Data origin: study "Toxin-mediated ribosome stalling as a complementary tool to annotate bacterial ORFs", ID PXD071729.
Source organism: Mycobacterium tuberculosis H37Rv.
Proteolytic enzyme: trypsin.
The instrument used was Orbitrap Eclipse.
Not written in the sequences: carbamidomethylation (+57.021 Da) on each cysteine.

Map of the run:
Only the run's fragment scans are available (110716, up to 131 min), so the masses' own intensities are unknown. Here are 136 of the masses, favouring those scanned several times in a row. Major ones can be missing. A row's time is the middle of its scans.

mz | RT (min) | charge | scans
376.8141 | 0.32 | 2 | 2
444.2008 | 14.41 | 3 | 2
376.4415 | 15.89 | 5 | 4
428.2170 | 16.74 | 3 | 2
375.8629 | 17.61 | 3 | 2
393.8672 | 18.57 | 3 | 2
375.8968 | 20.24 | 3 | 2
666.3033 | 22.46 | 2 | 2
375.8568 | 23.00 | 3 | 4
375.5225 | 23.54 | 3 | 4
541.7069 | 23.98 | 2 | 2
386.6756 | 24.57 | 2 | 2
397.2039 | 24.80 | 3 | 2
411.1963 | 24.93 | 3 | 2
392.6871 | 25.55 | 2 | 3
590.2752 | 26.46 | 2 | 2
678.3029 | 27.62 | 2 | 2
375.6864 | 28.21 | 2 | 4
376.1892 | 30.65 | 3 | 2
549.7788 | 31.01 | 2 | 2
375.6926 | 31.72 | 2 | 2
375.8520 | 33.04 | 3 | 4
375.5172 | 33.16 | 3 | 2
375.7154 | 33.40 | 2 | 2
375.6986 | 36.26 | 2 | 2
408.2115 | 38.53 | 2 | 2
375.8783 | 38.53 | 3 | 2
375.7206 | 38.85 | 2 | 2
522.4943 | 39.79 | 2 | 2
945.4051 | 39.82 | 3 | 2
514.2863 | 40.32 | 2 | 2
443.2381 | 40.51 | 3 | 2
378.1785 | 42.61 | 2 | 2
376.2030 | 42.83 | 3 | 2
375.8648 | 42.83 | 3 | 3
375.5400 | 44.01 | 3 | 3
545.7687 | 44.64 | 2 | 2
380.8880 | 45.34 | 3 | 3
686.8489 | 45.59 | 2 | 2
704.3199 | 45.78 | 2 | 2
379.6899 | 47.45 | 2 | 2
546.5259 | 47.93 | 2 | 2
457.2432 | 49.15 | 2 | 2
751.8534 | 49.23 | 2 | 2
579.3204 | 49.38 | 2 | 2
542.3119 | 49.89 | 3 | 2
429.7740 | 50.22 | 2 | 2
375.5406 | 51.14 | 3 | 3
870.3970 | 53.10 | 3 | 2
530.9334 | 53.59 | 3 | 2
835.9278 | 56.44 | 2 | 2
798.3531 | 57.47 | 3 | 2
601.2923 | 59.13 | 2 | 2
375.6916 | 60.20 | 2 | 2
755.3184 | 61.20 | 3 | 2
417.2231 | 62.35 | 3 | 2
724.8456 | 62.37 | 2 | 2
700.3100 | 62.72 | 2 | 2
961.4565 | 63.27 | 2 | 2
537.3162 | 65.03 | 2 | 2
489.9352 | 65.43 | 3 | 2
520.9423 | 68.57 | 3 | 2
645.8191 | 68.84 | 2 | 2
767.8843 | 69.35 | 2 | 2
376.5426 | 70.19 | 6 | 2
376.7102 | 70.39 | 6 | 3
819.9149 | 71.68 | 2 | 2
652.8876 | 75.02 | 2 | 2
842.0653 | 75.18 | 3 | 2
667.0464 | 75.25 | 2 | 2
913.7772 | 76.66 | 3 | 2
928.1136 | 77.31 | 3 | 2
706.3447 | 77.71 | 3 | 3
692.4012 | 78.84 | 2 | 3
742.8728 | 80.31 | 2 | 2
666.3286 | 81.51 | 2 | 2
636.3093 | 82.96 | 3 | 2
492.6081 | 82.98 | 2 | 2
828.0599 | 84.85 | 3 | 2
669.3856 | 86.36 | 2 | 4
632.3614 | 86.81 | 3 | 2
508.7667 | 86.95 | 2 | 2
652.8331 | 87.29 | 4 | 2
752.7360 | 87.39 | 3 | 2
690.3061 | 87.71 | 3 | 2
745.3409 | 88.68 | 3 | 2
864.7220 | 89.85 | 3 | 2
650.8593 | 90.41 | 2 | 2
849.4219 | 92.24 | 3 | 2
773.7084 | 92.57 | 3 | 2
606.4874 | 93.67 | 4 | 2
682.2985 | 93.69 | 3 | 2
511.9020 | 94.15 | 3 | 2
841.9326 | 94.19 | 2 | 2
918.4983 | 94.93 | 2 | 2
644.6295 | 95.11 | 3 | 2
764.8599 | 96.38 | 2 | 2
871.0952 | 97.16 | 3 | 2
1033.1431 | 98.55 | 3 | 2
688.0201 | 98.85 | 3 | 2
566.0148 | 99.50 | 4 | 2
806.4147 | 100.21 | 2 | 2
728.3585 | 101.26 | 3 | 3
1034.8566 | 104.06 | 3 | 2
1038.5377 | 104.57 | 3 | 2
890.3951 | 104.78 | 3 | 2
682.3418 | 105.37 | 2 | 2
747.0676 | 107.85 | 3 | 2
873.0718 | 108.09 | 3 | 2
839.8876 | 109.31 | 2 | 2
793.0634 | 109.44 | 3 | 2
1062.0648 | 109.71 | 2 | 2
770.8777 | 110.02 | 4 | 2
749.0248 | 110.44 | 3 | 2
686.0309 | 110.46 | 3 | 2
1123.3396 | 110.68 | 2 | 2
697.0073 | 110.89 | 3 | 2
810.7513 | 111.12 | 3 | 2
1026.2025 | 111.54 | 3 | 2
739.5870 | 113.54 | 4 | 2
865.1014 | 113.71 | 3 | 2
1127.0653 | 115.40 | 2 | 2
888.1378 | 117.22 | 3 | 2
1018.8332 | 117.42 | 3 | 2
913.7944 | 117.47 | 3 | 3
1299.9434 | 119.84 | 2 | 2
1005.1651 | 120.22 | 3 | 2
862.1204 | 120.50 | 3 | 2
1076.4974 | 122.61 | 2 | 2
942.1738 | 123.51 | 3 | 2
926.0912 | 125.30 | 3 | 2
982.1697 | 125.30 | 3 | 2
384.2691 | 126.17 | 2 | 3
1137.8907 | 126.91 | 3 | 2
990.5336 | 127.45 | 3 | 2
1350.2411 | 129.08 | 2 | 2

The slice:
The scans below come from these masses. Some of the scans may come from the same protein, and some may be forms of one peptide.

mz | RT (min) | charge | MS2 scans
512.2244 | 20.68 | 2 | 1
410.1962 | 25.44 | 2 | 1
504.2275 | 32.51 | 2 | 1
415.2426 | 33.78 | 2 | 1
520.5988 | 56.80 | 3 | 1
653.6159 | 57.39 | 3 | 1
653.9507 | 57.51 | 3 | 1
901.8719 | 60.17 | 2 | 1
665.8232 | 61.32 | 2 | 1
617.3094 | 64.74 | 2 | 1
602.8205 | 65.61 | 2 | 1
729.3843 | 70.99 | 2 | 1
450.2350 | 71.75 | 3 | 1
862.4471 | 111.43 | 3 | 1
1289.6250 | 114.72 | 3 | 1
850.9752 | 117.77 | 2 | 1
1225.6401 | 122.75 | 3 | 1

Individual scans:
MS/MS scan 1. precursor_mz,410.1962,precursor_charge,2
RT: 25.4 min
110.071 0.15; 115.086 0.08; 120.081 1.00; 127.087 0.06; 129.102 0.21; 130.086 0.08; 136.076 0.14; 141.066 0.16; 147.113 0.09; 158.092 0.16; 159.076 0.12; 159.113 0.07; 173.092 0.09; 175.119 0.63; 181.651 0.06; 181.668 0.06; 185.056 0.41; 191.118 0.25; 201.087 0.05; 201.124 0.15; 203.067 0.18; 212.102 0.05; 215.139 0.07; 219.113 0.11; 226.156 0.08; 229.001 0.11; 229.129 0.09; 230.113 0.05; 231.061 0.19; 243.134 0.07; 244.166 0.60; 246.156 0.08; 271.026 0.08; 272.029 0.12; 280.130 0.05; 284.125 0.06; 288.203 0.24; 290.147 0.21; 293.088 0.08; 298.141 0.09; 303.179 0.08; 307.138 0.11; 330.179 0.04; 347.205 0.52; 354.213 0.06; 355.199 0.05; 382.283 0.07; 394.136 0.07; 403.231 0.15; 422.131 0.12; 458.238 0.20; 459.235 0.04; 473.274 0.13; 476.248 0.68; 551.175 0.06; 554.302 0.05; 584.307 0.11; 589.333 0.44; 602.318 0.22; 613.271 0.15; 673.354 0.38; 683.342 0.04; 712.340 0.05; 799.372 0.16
Putative peptide: DDLETAR, probability 0.98
Source protein: Peptide chain release factor 1 (prfA, P9WHG3)
Ion assignments:
175.119,y1
246.156,y2
347.205,y3
476.248,y4
589.333,y5
231.061,b2
158.092,y1-NH3
229.129,y2-NH3
330.179,y3-NH3
458.238,y4-H2O
230.113,y4-NH3++
203.067,a2

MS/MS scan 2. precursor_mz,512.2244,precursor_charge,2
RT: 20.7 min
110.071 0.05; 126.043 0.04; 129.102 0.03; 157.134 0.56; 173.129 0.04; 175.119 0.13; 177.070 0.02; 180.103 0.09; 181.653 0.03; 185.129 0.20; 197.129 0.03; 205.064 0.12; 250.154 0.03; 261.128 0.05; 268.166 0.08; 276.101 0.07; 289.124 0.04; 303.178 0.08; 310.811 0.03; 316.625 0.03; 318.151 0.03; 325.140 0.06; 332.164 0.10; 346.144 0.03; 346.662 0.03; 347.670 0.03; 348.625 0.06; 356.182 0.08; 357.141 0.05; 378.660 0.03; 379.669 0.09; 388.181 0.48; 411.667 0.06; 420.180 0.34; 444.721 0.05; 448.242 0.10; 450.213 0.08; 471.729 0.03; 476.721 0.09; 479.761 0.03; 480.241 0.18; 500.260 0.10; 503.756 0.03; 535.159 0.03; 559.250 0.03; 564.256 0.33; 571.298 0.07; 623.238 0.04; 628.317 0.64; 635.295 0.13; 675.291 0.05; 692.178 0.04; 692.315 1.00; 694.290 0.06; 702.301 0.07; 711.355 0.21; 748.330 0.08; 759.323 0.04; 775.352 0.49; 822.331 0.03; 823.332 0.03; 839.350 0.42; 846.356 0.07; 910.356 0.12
Putative peptide: ISEAGM[Oxidation]EDR, probability 0.90
Source protein: Sulfate adenylyltransferase subunit 2 (cysD, P9WIK1)
Ion assignments:
175.119,y1
623.238,y5
694.290,y6
823.332,y7
910.356,y8
559.250,y5-CH4SO
846.356,y8-CH4SO
173.129,a2

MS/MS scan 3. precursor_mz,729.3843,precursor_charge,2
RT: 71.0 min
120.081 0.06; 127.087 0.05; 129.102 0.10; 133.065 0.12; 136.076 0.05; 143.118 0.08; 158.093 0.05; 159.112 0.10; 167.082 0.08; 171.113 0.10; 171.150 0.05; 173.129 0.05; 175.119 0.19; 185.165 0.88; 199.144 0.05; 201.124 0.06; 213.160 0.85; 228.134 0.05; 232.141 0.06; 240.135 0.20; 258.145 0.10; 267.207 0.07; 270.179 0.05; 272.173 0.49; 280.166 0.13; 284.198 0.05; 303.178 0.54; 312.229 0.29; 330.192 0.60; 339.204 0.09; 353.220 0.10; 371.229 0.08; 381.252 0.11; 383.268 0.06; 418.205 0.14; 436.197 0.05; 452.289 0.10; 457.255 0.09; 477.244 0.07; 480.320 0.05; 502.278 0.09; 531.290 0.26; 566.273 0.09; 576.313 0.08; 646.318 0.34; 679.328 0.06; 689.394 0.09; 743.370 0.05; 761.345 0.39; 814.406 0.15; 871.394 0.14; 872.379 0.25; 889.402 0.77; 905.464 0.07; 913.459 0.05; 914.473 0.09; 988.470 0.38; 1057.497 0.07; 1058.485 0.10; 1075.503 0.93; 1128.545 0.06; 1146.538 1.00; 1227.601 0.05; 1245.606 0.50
Putative peptide: LVVASVQDDIDAGR, probability 0.99
Source protein: Sulfate adenylyltransferase subunit 2 (cysD, P9WIK1)
Ion assignments:
175.119,y1
232.141,y2
303.178,y3
418.205,y4
531.290,y5
646.318,y6
761.345,y7
889.402,y8
988.470,y9
1075.503,y10
1146.538,y11
1245.606,y12
213.160,b2
312.229,b3
383.268,b4
158.093,y1-NH3
871.394,y8-H2O
872.379,y8-NH3
436.197,y8-H2O++
1057.497,y10-H2O
1058.485,y10-NH3
1227.601,y12-H2O
452.289,b5-H2O
185.165,a2
143.118,VA-CO internal
171.113,VA internal
171.150,VV-CO internal
199.144,VV internal
228.134,VQ internal
240.135,VAS-H2O internal
258.145,VAS internal
270.179,VVA internal

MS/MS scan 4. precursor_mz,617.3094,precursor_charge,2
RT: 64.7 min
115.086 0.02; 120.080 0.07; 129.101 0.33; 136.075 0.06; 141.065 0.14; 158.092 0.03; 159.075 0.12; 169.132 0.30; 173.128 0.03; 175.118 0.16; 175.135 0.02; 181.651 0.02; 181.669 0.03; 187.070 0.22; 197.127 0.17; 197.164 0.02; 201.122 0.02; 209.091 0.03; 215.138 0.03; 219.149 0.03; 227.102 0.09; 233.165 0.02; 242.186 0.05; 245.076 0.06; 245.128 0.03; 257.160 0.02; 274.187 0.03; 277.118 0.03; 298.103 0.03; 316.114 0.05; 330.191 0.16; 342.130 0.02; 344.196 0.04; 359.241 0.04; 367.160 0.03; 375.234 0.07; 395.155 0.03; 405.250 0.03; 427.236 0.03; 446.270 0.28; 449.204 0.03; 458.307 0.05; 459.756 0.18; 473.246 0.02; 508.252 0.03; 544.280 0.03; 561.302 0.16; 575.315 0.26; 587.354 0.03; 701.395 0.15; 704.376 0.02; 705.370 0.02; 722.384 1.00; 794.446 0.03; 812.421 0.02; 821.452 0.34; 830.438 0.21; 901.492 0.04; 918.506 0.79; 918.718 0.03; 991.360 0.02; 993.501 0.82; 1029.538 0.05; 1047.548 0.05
Putative peptide: ADEPVFEATVR, probability 0.99
Source protein: Sulfate adenylyltransferase subunit 2 (cysD, P9WIK1)
Ion assignments:
175.118,y1
274.187,y2
375.234,y3
446.270,y4
575.315,y5
722.384,y6
821.452,y7
918.506,y8
459.756,y8++
1047.548,y9
187.070,b2
316.114,b3
158.092,y1-NH3
257.160,y2-NH3
704.376,y6-H2O
1029.538,y9-H2O
298.103,b3-H2O
395.155,b4-H2O
159.075,a2
169.132,PV-CO internal
173.128,TV-CO internal
197.127,PV internal
201.122,TV internal
209.091,EP-H2O internal
227.102,EP internal
245.076,DE internal
277.118,FE internal
342.130,DEP internal
344.196,PVF internal
449.204,FEAT internal
544.280,PVFEA internal
120.080,imm(F)

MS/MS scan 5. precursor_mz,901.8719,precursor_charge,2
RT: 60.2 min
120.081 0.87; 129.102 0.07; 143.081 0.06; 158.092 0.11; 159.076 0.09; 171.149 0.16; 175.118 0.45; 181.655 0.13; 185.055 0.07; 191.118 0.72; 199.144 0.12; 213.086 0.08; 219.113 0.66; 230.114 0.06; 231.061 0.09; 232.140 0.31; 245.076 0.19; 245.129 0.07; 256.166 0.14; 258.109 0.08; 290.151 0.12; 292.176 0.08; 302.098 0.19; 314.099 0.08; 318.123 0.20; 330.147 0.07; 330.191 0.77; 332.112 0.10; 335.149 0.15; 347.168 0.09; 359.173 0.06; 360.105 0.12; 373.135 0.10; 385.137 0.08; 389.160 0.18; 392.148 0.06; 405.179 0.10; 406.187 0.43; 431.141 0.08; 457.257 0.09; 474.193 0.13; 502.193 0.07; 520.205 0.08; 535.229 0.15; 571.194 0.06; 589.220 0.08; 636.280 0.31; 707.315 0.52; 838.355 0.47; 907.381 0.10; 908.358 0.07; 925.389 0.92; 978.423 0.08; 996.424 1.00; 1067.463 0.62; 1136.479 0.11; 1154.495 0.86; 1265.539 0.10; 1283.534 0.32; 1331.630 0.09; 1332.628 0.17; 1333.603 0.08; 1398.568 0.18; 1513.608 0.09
Putative peptide: FAADDESAASMATEACR, probability 0.99
Source protein: Mycobacterial beta-ketoacyl-[acyl-carrier-protein] synthase III (fabH, P9WNG3)
Ion assignments:
175.118,y1
335.149,y2
406.187,y3
535.229,y4
636.280,y5
707.315,y6
838.355,y7
925.389,y8
996.424,y9
1067.463,y10
1154.495,y11
1283.534,y12
1398.568,y13
219.113,b2
290.151,b3
405.179,b4
520.205,b5
158.092,y1-NH3
318.123,y2-NH3
389.160,y3-NH3
907.381,y8-H2O
908.358,y8-NH3
978.423,y9-H2O
1136.479,y11-H2O
502.193,b5-H2O
191.118,a2
143.081,AA internal
159.076,SA internal
230.114,SAA internal
231.061,DD internal
245.076,DE internal
258.109,AAD internal
302.098,ADD internal
314.099,DES-H2O internal
332.112,DES internal
360.105,DDE internal
373.135,AADD internal
431.141,ADDE internal
120.081,imm(F)

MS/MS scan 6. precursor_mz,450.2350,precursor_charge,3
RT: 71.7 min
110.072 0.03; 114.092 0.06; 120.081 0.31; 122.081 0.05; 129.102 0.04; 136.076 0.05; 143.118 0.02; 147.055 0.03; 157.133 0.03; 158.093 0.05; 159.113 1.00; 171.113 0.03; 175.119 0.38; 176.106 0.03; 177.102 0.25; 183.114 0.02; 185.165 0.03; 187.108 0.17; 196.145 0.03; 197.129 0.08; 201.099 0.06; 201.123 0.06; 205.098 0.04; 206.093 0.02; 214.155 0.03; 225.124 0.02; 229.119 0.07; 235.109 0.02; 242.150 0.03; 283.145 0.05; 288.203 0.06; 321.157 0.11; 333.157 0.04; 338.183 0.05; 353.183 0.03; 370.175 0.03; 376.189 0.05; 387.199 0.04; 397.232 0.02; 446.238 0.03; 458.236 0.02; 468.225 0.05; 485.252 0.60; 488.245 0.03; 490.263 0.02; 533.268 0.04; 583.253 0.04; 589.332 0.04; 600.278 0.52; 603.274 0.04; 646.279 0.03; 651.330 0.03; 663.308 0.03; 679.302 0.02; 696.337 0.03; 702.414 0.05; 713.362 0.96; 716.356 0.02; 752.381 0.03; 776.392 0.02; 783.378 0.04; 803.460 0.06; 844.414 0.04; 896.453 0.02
Putative peptide: LTSARDDLETAR isolated at M+1, probability 0.45
Source protein: Peptide chain release factor 1 (prfA, P9WHG3), if the peptide is right
Ion assignments:
175.119,y1
589.332,y5
488.245,y8++
158.093,y1-NH3
458.236,y4-H2O
197.129,b2-H2O

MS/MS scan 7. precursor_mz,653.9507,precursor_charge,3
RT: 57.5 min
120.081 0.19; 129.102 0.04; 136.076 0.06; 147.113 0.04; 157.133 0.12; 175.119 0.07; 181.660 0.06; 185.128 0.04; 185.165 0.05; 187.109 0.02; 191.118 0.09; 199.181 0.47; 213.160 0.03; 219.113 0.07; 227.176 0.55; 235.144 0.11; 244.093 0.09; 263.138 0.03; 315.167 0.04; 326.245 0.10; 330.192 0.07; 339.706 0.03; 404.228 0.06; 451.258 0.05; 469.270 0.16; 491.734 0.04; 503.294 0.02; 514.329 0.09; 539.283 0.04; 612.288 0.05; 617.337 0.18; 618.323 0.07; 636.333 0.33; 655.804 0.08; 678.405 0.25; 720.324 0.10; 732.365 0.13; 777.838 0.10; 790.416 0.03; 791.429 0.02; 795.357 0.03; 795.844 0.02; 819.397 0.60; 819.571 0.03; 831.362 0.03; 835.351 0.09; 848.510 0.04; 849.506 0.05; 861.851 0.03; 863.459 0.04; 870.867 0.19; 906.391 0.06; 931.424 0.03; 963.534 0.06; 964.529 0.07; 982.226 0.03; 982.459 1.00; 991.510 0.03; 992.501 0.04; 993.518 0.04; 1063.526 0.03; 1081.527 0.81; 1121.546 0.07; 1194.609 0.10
Putative peptide: FAADDESAASMATEACRR isolated at M+1, probability 0.90
Source protein: Mycobacterial beta-ketoacyl-[acyl-carrier-protein] synthase III (fabH, P9WNG3)
Ion assignments:
175.119,y1
612.288,y11++
655.804,y12++
720.324,y13++
777.838,y14++
835.351,y15++
870.867,y16++
906.391,y17++
219.113,b2
191.118,a2
120.081,imm(F)

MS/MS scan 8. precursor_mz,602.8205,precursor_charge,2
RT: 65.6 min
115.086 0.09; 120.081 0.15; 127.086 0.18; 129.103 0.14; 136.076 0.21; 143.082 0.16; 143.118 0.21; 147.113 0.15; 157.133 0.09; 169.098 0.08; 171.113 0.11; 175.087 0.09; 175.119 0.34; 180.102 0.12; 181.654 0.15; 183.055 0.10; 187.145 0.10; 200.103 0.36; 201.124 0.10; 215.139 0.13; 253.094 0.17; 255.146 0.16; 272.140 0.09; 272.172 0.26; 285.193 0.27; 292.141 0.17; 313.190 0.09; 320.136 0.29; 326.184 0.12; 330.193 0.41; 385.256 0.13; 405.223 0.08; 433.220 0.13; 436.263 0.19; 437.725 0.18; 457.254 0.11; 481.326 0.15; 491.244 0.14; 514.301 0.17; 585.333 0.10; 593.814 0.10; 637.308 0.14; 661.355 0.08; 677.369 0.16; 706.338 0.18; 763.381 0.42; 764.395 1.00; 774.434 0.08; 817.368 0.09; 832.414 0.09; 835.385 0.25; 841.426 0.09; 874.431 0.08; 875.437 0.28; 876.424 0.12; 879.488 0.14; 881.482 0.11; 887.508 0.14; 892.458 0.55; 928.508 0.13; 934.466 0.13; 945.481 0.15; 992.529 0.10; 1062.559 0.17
Putative peptide: AAGLQSYEIPR, probability 0.99
Source protein: Carboxylic acid reductase (car, Q50631)
Ion assignments:
175.119,y1
272.172,y2
385.256,y3
514.301,y4
677.369,y5
764.395,y6
892.458,y7
1062.559,y9
143.082,b2
200.103,b3
313.190,b4
255.146,y2-NH3
874.431,y7-H2O
875.437,y7-NH3
437.725,y7-H2O++
115.086,a2
285.193,a4
593.814,p-H2O++
143.118,GL-CO internal
171.113,GL internal
136.076,imm(Y)

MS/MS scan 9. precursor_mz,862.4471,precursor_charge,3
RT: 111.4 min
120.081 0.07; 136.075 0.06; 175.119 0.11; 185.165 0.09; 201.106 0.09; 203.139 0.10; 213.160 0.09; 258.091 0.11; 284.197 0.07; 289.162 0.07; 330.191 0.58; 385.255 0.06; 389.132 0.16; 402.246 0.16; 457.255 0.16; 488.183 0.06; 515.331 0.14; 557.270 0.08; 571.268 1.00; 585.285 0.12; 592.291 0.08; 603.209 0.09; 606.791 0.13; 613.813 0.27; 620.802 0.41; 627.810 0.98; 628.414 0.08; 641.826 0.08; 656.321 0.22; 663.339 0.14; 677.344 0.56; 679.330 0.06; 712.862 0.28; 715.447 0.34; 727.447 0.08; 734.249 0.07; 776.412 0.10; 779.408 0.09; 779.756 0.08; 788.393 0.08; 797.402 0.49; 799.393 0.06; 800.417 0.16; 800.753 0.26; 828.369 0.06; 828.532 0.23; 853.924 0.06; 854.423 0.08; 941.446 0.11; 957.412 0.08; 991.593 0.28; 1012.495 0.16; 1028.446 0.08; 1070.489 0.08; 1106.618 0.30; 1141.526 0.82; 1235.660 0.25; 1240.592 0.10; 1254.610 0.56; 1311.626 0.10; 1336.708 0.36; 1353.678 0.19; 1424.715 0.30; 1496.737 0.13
Putative peptide: no confident match

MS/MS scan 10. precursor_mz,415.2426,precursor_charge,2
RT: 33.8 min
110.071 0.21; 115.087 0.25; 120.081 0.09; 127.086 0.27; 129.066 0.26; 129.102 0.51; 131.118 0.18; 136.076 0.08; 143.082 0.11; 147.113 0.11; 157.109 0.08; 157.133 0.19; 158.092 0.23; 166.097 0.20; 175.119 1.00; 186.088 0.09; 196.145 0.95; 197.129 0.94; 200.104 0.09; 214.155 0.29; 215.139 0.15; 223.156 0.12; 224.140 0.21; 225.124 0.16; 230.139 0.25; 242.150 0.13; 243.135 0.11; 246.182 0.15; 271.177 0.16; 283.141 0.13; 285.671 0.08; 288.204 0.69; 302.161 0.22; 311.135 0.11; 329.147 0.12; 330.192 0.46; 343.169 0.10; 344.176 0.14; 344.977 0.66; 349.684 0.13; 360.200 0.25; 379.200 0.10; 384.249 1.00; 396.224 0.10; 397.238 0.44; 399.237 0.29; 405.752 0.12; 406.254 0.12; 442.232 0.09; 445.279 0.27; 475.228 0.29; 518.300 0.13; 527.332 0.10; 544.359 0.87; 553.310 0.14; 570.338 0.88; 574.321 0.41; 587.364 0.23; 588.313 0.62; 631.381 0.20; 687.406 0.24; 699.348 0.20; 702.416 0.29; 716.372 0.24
Putative peptide: AALEAQVK, probability 0.90
Source protein: Carboxylic acid reductase (car, Q50631)
Ion assignments:
147.113,y1
246.182,y2
445.279,y4
574.321,y5
687.406,y6
143.082,b2
129.102,y1-H2O
115.087,a2

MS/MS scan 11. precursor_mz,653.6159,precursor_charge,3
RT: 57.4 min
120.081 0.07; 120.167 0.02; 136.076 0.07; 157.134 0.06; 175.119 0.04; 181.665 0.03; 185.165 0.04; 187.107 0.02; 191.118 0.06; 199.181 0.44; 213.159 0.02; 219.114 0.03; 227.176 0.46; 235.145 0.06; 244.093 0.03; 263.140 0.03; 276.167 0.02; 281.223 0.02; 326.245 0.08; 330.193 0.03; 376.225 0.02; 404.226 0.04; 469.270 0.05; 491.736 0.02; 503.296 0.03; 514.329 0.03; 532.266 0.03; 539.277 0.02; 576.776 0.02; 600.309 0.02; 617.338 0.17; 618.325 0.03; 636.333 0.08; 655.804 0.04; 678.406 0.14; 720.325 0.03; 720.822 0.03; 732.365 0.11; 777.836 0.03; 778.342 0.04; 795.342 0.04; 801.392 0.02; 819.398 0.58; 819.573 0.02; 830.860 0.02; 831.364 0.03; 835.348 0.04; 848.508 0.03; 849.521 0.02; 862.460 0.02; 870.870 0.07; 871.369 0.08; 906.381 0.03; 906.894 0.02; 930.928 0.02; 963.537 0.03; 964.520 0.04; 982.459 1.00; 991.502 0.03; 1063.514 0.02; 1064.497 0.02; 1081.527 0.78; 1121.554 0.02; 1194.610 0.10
Putative peptide: FAADDESAASMATEACRR, probability 0.90
Source protein: Mycobacterial beta-ketoacyl-[acyl-carrier-protein] synthase III (fabH, P9WNG3)
Ion assignments:
175.119,y1
655.804,y12++
720.325,y13++
777.836,y14++
835.348,y15++
870.870,y16++
906.381,y17++
219.114,b2
191.118,a2
120.081,imm(F)
720.822,y13++ M+1
778.342,y14++ M+1
871.369,y16++ M+1
Probably co-isolated: ILVYSDNVQTR, charge 2, m/z 654.35; its peaks: b2 227.176, y2 276.167, b3 326.245, y3 404.226, y4 503.296, y5 617.338, y6 732.365, y7 819.398, y8 982.459, y9 1081.527, y10 1194.610

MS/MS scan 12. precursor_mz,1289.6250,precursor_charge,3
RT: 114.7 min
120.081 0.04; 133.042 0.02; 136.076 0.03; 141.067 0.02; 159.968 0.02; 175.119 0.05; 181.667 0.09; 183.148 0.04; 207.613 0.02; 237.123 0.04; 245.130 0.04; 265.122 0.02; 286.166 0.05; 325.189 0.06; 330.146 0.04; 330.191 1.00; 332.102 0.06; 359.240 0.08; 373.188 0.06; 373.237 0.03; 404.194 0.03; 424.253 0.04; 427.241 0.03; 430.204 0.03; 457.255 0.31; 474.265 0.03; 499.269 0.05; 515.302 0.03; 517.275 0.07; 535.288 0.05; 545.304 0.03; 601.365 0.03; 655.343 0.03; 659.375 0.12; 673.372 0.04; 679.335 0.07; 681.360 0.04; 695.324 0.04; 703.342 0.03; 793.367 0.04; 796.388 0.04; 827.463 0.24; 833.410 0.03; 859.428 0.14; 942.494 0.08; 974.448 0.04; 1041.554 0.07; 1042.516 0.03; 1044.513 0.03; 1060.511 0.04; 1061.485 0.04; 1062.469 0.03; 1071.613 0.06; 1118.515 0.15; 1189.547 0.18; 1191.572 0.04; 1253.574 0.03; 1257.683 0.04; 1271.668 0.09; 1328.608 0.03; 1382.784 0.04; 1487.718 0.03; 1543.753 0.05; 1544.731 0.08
Putative peptide: GNCFIFADGAAAVVVGETPFQGIGPTVAGSDGEQADAIR isolated at M+2, probability 0.90
Source protein: Mycobacterial beta-ketoacyl-[acyl-carrier-protein] synthase III (fabH, P9WNG3)
Ion assignments:
175.119,y1
359.240,y3
474.265,y4
545.304,y5
859.428,y8
974.448,y9
1061.485,y10
1118.515,y11
1189.547,y12
1543.753,y16
332.102,b3
325.189,GIGP internal
373.188,PFQ internal
120.081,imm(F)
133.042,imm(C(cam))

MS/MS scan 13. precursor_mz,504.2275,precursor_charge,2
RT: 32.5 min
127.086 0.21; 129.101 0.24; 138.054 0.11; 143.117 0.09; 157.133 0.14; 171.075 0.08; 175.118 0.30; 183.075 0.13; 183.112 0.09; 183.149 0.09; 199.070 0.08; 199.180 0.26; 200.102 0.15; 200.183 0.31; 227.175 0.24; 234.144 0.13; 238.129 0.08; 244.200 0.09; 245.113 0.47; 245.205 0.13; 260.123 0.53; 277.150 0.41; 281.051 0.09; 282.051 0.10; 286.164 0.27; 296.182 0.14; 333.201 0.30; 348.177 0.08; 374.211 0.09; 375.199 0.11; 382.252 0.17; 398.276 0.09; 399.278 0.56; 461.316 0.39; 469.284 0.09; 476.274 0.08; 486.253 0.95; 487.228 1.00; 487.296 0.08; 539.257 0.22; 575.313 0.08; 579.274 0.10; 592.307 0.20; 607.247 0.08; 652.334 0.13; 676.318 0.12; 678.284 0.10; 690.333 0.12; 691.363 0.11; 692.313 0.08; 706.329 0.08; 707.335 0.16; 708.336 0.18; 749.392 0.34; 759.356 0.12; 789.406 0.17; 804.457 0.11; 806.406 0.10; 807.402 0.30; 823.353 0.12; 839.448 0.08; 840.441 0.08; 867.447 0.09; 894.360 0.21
Against scan 2, this peptide measures about 15.99 Da lighter. The peaks in common include that scan's y1. Moved by the same mass: that scan's y5 to 607.247, y6 to 678.284, y8 to 894.360.
Putative peptide: ISEAGMEDR, probability 0.90
Source protein: Sulfate adenylyltransferase subunit 2 (cysD, P9WIK1)
Ion assignments:
175.118,y1
607.247,y5
678.284,y6
894.360,y8
183.112,b2-H2O

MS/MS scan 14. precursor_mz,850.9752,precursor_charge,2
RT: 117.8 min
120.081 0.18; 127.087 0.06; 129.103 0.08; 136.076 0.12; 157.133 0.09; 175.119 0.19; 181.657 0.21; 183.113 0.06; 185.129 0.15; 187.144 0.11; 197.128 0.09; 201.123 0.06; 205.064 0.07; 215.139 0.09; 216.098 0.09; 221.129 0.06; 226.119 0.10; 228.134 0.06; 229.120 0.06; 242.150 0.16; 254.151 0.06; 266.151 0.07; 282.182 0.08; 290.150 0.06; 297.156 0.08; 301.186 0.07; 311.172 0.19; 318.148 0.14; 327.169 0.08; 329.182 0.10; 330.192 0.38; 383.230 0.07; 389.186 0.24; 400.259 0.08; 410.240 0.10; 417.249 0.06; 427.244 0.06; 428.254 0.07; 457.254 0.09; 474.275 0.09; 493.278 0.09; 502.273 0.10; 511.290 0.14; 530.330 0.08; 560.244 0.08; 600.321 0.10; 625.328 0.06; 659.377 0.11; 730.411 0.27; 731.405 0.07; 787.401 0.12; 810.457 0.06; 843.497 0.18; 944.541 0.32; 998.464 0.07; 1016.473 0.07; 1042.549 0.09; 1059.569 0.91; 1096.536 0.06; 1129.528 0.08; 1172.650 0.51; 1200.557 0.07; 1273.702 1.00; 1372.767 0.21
Putative peptide: LAGSVTIDTLAELIER, probability 0.99
Source protein: Carboxylic acid reductase (car, Q50631)
Ion assignments:
175.119,y1
417.249,y3
530.330,y4
659.377,y5
730.411,y6
843.497,y7
944.541,y8
1059.569,y9
1172.650,y10
1273.702,y11
1372.767,y12
185.129,b2
242.150,b3
329.182,b4
428.254,b5
1042.549,y9-NH3
311.172,b4-H2O
410.240,b5-H2O
511.290,b6-H2O
157.133,a2
301.186,a4
400.259,a5
183.113,VT-H2O internal
187.144,TI-CO internal
197.128,TI-H2O internal
201.123,VT internal
215.139,TI internal
216.098,AGS internal
229.120,ID internal

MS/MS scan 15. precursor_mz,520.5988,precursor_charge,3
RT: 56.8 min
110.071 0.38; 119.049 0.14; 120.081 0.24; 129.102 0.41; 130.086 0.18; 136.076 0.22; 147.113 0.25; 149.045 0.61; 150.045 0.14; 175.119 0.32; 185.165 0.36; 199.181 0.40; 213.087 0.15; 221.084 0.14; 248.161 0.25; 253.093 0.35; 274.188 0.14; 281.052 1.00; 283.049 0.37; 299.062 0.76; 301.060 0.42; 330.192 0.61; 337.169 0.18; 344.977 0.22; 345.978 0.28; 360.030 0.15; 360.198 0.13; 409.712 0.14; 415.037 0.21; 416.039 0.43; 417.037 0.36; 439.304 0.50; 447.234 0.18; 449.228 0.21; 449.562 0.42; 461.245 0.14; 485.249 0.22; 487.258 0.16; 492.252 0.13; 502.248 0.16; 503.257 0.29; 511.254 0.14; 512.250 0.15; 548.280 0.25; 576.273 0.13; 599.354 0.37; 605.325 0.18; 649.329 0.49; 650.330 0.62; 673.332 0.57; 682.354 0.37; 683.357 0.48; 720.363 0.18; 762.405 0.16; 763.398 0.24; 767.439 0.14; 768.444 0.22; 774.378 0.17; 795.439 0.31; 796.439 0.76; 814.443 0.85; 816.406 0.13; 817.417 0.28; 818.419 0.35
Putative peptide: TKWTAADIPDQTGR, probability 0.90
Source protein: Probable oxidoreductase (Rv0068, O53613)
Ion assignments:
175.119,y1
461.245,y4
576.273,y5
673.332,y6
337.169,y6++
774.378,b7
Probably co-isolated: RPEEVALITTSNAR, charge 3, m/z 519.62; its peaks: y3 360.198, y4 447.234, y5 548.280, y6 649.329, b6 682.354, y7 762.405, b7 795.439

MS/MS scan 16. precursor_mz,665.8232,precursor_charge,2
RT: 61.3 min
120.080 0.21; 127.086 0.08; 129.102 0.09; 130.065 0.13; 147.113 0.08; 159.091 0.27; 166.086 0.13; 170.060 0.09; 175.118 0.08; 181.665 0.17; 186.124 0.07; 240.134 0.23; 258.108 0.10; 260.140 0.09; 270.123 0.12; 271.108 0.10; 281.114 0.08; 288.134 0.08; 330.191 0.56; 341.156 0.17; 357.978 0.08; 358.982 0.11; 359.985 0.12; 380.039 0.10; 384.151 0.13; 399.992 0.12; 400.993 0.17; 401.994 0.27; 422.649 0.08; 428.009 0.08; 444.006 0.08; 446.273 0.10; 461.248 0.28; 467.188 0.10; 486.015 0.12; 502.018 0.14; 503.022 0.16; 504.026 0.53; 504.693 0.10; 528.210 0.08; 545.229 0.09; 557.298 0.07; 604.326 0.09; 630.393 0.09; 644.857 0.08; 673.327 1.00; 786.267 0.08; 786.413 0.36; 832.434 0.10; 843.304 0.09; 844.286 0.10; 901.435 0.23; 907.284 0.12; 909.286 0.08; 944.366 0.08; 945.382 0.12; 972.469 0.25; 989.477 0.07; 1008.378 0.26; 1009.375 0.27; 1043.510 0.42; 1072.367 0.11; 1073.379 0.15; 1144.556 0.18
Relative to scan 15, this peptide measures about 229.14 Da lighter. The peaks in common include scan 15's y1, y4 and y6. Shifted by that mass: scan 15's b7 to 545.229 (b5 here).
Putative peptide: WTAADIPDQTGR, probability 0.99
Source protein: Probable oxidoreductase (Rv0068, O53613)
Ion assignments:
175.118,y1
461.248,y4
673.327,y6
786.413,y7
901.435,y8
972.469,y9
1043.510,y10
1144.556,y11
288.134,b2
545.229,b5
270.123,b2-H2O
341.156,b3-H2O
260.140,a2
258.108,AAD internal
159.091,imm(W)

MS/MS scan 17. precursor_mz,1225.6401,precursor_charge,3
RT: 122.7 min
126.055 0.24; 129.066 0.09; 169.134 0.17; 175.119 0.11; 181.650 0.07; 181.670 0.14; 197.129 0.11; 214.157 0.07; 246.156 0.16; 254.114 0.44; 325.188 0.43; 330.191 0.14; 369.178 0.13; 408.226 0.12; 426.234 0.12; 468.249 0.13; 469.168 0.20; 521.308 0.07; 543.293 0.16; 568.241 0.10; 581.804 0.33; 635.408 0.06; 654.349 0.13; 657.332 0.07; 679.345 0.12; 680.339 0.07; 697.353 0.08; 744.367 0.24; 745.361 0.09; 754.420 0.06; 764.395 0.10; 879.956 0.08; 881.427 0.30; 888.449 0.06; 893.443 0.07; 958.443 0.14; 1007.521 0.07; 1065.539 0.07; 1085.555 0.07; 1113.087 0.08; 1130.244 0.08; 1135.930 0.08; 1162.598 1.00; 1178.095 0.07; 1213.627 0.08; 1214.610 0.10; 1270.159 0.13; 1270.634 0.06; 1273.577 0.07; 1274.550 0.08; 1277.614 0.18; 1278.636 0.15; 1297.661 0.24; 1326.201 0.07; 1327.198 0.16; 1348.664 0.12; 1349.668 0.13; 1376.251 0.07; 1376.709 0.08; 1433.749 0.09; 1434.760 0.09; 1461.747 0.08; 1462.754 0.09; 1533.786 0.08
Putative peptide: [Acetyl]-TQPVQTIDVLLAEHAELELALADPALHSNPAEAR, probability 0.90
Source protein: Peptide chain release factor 1 (prfA, P9WHG3)
Ion assignments:
175.119,y1
246.156,y2
543.293,y5
657.332,y6
744.367,y7
881.427,y8
1065.539,y10
1162.598,y11
581.804,y11++
1277.614,y12
1348.664,y13
1461.747,y14
1113.087,y21++
1326.201,y25++
369.178,b3
468.249,b4
697.353,b6
254.114,b2-H2O
679.345,b6-H2O
1007.521,b9-NH3
1433.749,b13-NH3
169.134,PV-CO internal
197.129,PV internal
325.188,QPV internal
426.234,PVQT internal
654.349,PVQTID internal
1349.668,y13 M+1
1434.760,b13-NH3 M+1
1462.754,y14 M+1

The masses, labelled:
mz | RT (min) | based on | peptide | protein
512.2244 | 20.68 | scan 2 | ISEAGM[Oxidation]EDR | cysD
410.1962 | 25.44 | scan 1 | DDLETAR | prfA
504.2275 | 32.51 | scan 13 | ISEAGMEDR | cysD
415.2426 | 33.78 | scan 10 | AALEAQVK | car
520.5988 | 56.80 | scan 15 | TKWTAADIPDQTGR | Probable oxidoreductase (O53613)
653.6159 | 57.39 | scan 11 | FAADDESAASMATEACRR | fabH
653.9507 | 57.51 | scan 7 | FAADDESAASMATEACRR isolated at M+1 | fabH
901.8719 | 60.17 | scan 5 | FAADDESAASMATEACR | fabH
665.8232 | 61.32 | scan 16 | WTAADIPDQTGR | Probable oxidoreductase (O53613)
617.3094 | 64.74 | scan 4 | ADEPVFEATVR | cysD
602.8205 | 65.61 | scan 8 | AAGLQSYEIPR | car
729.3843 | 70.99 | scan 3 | LVVASVQDDIDAGR | cysD
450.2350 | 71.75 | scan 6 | LTSARDDLETAR isolated at M+1 (only a guess) | prfA, if the peptide is right
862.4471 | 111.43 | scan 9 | not assigned | -
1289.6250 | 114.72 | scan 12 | GNCFIFADGAAAVVVGETPFQGIGPTVAGSDGEQADAIR isolated at M+2 | fabH
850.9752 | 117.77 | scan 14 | LAGSVTIDTLAELIER | car
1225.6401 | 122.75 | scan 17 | [Acetyl]-TQPVQTIDVLLAEHAELELALADPALHSNPAEAR | prfA

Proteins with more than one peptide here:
- Scans 1 and 17: 2 peptides of Peptide chain release factor 1 (prfA, P9WHG3). These scans cover residues 2-35 and 59-65 of its 357 residues. Scan 6 may belong here too.
- Scans 2, 3, 4 and 13: 3 peptides of Sulfate adenylyltransferase subunit 2 (cysD, P9WIK1). These scans cover residues 97-110, 241-251 and 295-303 of its 309 residues.
- Scans 5, 7, 11 and 12: 3 peptides of Mycobacterial beta-ketoacyl-[acyl-carrier-protein] synthase III (fabH, P9WNG3). These scans cover residues 54-71 and 162-200 of its 335 residues.
- Scans 8, 10 and 14: 3 peptides of Carboxylic acid reductase (car, Q50631). These scans cover residues 207-222, 359-366 and 575-585 of its 1168 residues.
- Scans 15 and 16: 2 peptides of Probable oxidoreductase (Rv0068, O53613). These scans cover residues 2-15 of its 303 residues.